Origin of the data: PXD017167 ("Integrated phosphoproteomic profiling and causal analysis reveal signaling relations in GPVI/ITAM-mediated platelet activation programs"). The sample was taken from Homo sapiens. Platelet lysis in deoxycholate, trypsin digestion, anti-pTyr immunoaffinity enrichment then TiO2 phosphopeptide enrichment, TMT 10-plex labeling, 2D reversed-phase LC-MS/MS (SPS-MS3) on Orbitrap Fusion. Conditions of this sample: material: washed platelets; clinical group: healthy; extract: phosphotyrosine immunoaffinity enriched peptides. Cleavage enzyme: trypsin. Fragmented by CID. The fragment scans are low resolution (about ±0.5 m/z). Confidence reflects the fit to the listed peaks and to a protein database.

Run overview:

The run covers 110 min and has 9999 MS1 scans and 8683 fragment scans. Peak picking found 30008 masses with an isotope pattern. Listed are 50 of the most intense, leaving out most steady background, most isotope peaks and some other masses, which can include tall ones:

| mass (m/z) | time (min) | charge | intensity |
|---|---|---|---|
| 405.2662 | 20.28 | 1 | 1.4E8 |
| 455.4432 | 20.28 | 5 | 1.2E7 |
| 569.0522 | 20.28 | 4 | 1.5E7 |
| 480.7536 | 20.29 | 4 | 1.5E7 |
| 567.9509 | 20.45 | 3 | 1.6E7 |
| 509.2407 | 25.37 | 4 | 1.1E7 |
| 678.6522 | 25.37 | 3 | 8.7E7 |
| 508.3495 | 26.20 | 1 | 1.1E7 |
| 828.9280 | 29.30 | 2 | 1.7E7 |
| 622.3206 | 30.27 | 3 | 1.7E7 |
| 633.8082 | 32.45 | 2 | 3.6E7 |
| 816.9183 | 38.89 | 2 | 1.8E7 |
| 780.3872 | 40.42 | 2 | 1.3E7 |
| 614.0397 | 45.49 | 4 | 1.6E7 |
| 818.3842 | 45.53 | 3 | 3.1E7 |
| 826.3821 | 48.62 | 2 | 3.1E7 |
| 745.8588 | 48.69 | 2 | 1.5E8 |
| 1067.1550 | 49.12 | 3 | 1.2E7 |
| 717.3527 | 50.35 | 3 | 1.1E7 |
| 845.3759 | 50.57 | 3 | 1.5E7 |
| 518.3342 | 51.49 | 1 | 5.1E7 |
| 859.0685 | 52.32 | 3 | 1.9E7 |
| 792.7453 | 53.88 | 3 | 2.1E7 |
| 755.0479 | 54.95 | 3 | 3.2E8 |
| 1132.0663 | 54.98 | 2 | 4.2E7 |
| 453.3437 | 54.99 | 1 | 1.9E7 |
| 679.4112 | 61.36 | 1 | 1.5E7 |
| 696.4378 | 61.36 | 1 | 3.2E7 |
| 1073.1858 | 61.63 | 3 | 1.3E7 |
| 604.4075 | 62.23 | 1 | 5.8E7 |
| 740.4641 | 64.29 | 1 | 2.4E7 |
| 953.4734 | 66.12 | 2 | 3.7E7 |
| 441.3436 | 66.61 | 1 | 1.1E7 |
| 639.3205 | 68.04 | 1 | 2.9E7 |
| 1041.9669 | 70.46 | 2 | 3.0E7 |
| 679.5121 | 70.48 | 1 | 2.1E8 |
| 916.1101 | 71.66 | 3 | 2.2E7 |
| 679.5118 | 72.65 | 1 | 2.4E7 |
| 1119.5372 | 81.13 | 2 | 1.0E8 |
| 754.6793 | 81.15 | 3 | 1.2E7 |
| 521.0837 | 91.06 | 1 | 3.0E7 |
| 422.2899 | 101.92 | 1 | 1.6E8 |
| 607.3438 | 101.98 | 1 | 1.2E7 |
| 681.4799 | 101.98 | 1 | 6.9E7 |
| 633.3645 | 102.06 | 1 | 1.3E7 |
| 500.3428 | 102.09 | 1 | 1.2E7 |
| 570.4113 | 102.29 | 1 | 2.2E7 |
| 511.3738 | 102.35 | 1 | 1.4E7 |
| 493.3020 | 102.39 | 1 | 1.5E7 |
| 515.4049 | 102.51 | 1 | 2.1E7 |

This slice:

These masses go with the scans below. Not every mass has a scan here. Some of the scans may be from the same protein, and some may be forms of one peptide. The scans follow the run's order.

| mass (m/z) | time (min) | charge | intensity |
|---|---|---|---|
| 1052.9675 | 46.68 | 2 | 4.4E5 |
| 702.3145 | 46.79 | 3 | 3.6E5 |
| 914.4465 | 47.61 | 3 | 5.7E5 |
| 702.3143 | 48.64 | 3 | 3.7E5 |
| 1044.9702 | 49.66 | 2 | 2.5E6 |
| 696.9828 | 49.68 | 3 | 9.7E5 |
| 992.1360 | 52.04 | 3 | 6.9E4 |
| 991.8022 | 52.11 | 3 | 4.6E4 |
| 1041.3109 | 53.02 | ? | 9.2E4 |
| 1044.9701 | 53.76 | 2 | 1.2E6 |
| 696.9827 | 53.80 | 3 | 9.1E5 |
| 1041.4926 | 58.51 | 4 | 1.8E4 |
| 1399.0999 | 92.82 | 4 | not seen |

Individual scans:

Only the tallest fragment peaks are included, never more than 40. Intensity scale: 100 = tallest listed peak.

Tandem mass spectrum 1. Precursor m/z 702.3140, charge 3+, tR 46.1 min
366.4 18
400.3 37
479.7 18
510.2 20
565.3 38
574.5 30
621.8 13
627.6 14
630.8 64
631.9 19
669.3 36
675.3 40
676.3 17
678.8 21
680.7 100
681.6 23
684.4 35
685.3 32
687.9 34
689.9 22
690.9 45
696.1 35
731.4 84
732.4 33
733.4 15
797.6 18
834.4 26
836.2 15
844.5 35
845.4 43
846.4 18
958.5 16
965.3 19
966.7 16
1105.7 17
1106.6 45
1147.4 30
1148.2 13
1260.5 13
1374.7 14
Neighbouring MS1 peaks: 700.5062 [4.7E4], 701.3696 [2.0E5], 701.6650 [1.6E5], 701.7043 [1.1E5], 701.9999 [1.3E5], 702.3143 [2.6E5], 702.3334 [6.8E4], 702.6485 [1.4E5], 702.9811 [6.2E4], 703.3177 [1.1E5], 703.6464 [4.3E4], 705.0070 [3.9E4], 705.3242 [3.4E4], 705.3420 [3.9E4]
Hits:
1) [TMT6plex]-M[Oxidation]Y[Phospho]VDPSEINPSM[Oxidation]PQR (90%)
From: 1-phosphatidylinositol 4,5-bisphosphate phosphodiesterase gamma-2 (PLCG2, P16885)
Peak identities:
- y6++, 366.4
- y3, 400.3
- y8++, 479.7
- b7-H2O++, 565.3
- b7++, 574.5
- b8-H2O++, 621.8
- b8++, 630.8
- b9-H2O++, 678.8
- b9++, 687.9
- y6, 731.4
- y6 M+1, 732.4
- b4, 834.4
- b12-H2O++, 844.5
- y7, 845.4
- y7 M+1, 846.4
- y8, 958.5
- b7, 1147.4
- b7 M+1, 1148.2
- b8, 1260.5
- b9, 1374.7

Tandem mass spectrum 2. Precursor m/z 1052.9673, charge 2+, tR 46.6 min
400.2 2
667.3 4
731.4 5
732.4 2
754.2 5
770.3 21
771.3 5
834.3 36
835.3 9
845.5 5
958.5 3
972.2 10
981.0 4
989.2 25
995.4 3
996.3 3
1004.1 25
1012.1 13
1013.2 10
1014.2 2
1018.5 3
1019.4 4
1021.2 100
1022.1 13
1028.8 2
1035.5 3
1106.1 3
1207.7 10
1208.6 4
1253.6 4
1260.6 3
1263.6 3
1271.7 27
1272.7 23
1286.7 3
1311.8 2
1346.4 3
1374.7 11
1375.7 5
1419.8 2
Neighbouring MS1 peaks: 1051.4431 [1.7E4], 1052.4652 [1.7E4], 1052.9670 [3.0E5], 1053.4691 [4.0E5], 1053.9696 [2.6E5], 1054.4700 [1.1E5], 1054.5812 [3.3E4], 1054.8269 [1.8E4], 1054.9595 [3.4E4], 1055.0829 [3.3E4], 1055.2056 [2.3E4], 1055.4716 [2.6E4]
Same neutral mass as scan 1, in a different charge state. Shared peaks include that scan's b4, b8, b9, y3, y6, y7 and y8.
Hits:
1) [TMT6plex]-M[Oxidation]Y[Phospho]VDPSEINPSM[Oxidation]PQR (90%)
From: 1-phosphatidylinositol 4,5-bisphosphate phosphodiesterase gamma-2 (PLCG2, P16885)
Peak identities:
- y3, 400.2
- y6, 731.4
- y6 M+1, 732.4
- b4, 834.3
- b4 M+1, 835.3
- y7, 845.5
- y8, 958.5
- b6, 1018.5
- y11-H2O, 1253.6
- b8, 1260.6
- y11, 1271.7
- y11 M+1, 1272.7
- b9, 1374.7
- b9 M+1, 1375.7

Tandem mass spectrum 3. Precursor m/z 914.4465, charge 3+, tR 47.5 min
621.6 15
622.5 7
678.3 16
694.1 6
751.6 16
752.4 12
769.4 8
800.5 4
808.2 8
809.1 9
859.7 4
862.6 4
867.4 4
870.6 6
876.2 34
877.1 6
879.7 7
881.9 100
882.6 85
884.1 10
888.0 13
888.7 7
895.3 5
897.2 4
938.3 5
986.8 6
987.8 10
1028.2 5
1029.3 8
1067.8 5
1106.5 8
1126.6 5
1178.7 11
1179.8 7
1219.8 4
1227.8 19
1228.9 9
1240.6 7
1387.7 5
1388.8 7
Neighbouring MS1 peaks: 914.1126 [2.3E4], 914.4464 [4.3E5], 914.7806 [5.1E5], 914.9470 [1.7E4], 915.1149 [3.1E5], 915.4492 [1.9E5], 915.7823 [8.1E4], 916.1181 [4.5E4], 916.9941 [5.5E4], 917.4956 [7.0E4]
Hits: no reliable match

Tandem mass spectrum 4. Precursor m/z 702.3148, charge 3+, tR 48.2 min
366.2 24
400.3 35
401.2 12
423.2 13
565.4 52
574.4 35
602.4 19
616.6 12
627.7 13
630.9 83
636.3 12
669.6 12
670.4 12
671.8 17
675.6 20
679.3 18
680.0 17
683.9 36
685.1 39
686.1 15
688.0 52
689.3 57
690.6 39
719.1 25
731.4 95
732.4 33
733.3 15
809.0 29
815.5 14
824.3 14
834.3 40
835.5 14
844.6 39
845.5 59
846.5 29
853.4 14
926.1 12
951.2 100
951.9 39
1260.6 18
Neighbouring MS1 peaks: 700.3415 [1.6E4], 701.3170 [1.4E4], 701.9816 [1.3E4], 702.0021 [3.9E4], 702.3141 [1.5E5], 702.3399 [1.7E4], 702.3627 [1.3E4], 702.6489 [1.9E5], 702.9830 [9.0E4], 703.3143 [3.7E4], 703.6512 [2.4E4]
Same precursor as scan 1, but 2 min later. Recurring here: that scan's b7++, b8, b8++, b9++, y3, y6, y6++ and y7.
Hits:
1) [TMT6plex]-M[Oxidation]Y[Phospho]VDPSEINPSM[Oxidation]PQR (90%)
From: 1-phosphatidylinositol 4,5-bisphosphate phosphodiesterase gamma-2 (PLCG2, P16885)
Peak identities:
- y6++, 366.2
- y3, 400.3
- y3 M+1, 401.2
- y7++, 423.2
- b7-H2O++, 565.4
- b7++, 574.4
- b8++, 630.9
- y11++, 636.3
- b9-H2O++ or b9-NH3++, 679.3
- b9++, 688.0
- y6, 731.4
- y6 M+1, 732.4
- b4, 834.3
- b4 M+1, 835.5
- b12-H2O++, 844.6
- y7, 845.5
- y7 M+1, 846.5
- b12++, 853.4
- b8, 1260.6

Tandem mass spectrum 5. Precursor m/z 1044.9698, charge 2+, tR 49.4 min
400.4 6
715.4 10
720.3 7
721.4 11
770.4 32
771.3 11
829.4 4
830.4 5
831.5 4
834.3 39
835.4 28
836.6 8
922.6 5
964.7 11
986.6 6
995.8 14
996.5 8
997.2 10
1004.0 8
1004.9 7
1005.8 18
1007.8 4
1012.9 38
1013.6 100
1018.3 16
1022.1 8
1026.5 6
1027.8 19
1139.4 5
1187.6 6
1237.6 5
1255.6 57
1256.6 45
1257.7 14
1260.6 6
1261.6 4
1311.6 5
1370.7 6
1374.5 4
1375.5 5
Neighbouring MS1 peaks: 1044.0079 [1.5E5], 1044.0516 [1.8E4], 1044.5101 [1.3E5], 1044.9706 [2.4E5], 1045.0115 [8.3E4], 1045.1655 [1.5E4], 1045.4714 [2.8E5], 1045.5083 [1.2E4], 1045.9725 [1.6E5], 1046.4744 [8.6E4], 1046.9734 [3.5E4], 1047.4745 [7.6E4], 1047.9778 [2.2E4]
Against scan 2, this peptide measures about 15.99 Da lighter. The peaks in common include that scan's b4, b6, b8, b9 and y3. Moved by the same mass: scan 2's y6 to 715.4, y7 to 829.4, y11 to 1255.6.
Hits:
1) [TMT6plex]-M[Oxidation]Y[Phospho]VDPSEINPSMPQR (90%)
From: 1-phosphatidylinositol 4,5-bisphosphate phosphodiesterase gamma-2 (PLCG2, P16885)
Peak identities:
- y3, 400.4
- y6, 715.4
- y7, 829.4
- b4, 834.3
- b6, 1018.3
- y11-H2O, 1237.6
- y11, 1255.6
- y11 M+1, 1256.6
- b8, 1260.6
- b8 M+1, 1261.6
- y12, 1370.7
- b9, 1374.5

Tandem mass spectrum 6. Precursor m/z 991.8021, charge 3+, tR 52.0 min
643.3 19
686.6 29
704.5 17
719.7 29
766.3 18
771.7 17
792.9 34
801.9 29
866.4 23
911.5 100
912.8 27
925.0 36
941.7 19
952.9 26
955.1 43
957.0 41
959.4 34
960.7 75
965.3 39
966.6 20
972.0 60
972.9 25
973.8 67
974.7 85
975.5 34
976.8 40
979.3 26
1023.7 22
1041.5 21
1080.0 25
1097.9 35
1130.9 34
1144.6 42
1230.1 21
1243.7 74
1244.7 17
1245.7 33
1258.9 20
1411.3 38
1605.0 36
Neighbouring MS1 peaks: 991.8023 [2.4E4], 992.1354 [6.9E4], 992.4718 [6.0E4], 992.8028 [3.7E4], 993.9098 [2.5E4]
Hits:
1) [TMT6plex]-AVLEEDEEVTEEAEMEPEDK[TMT6plex]GH (60%)
From: Tubulin beta-1 chain (TUBB1, Q9H4B7), if the peptide is right
Peak identities:
- y10++, 686.6
- b5, 771.7
- b12-H2O++, 792.9
- b12++, 801.9
- y6, 911.5
- b8, 1144.6
- b9, 1243.7
- b9 M+1, 1244.7

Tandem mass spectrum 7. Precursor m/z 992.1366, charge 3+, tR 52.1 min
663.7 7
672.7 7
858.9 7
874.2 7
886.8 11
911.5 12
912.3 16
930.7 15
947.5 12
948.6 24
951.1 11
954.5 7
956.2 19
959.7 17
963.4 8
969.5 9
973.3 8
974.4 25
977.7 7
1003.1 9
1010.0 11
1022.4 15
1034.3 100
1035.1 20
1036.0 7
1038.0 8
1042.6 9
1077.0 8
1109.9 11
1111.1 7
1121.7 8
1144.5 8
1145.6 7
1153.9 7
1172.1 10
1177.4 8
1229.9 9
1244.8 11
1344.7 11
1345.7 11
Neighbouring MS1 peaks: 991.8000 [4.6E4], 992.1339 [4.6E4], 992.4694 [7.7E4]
Hits:
1) [TMT6plex]-AVLEEDEEVTEEAEMEPEDK[TMT6plex]GH with an M+1 precursor (60%)
From: Tubulin beta-1 chain (TUBB1, Q9H4B7), if the peptide is right
Peak identities:
- y20+++, 858.9
- y6, 911.5
- b8, 1144.5
- b10, 1344.7
- b10 M+1, 1345.7

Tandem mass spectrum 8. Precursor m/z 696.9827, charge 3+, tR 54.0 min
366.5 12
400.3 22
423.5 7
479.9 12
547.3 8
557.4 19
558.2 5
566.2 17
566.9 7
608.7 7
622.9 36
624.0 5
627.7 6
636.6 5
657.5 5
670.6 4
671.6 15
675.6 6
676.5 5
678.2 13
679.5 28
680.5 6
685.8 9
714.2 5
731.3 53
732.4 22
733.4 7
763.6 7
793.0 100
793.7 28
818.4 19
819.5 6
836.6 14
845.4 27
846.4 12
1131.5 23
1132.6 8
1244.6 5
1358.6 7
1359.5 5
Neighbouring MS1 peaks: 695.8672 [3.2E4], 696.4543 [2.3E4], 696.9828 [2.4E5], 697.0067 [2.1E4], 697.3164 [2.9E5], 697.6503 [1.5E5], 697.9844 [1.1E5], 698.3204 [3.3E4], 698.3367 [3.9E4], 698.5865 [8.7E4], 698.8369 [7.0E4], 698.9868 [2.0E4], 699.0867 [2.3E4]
Against scan 2, the neutral mass is about 15.99 Da lighter. Shared peaks include scan 2's y3, y6 and y7. Moved by the same mass: scan 2's b4 to 818.4, b8 to 1244.6, b9 to 1358.6.
Hits:
1) [TMT6plex]-MY[Phospho]VDPSEINPSM[Oxidation]PQR (90%)
From: 1-phosphatidylinositol 4,5-bisphosphate phosphodiesterase gamma-2 (PLCG2, P16885)
Peak identities:
- y6++, 366.5
- y3, 400.3
- y7++, 423.5
- y8++, 479.9
- y4, 547.3
- b7-H2O++, 557.4
- b7++, 566.2
- b8++, 622.9
- y11++, 636.6
- y6, 731.3
- y6 M+1, 732.4
- b4, 818.4
- b4 M+1, 819.5
- b12-H2O++, 836.6
- y7, 845.4
- y7 M+1, 846.4
- b7, 1131.5
- b7 M+1, 1132.6
- b8, 1244.6
- b9, 1358.6
- b9 M+1, 1359.5

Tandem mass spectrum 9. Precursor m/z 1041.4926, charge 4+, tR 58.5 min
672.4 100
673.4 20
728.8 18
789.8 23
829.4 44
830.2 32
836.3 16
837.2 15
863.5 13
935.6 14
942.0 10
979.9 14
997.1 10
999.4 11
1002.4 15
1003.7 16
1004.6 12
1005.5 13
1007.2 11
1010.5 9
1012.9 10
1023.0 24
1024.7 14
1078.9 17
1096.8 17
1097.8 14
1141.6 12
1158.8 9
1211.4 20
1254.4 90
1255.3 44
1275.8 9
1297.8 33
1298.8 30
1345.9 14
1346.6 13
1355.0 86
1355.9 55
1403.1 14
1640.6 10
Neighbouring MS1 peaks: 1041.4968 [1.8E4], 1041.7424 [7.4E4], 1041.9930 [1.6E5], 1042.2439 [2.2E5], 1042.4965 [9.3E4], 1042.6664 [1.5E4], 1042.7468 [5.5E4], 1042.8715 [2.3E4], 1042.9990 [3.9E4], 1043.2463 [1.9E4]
Hits:
1) [TMT6plex]-GRSGETSGHSGSFLYQVSTHEQSESSHGWTGPSTRGR (55%)
Peak identities:
- y20+++, 728.8
- y11, 1211.4

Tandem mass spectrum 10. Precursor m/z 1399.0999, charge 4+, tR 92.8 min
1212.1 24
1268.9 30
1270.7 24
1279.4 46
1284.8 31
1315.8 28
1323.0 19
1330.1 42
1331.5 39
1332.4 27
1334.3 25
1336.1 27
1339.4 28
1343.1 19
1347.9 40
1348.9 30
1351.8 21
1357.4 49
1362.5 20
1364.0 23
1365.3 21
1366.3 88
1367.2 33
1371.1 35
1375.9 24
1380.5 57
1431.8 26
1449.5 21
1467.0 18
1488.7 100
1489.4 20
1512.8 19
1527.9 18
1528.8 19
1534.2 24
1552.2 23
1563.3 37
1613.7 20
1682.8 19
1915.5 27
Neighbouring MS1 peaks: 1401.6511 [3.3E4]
Hits: unidentified

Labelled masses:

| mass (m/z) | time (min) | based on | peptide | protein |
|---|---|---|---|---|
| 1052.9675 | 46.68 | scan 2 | [TMT6plex]-M[Oxidation]Y[Phospho]VDPSEINPSM[Oxidation]PQR | PLCG2 |
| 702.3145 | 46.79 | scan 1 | [TMT6plex]-M[Oxidation]Y[Phospho]VDPSEINPSM[Oxidation]PQR | PLCG2 |
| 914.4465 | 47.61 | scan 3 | no label | - |
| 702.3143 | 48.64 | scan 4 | [TMT6plex]-M[Oxidation]Y[Phospho]VDPSEINPSM[Oxidation]PQR | PLCG2 |
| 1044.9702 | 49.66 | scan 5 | [TMT6plex]-M[Oxidation]Y[Phospho]VDPSEINPSMPQR | PLCG2 |
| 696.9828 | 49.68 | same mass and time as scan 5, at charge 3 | [TMT6plex]-M[Oxidation]Y[Phospho]VDPSEINPSMPQR | PLCG2 |
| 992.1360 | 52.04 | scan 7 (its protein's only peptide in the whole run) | [TMT6plex]-AVLEEDEEVTEEAEMEPEDK[TMT6plex]GH with an M+1 precursor (uncertain) | TUBB1, if the peptide is right (rests on one peptide) |
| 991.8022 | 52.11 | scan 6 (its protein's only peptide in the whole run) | [TMT6plex]-AVLEEDEEVTEEAEMEPEDK[TMT6plex]GH (uncertain) | TUBB1, if the peptide is right (rests on one peptide) |
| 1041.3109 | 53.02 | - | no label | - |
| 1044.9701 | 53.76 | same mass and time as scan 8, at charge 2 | [TMT6plex]-MY[Phospho]VDPSEINPSM[Oxidation]PQR | PLCG2 |
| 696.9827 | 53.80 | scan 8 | [TMT6plex]-MY[Phospho]VDPSEINPSM[Oxidation]PQR | PLCG2 |
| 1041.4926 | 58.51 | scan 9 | [TMT6plex]-GRSGETSGHSGSFLYQVSTHEQSESSHGWTGPSTRGR (uncertain) | - |
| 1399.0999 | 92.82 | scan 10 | no label | - |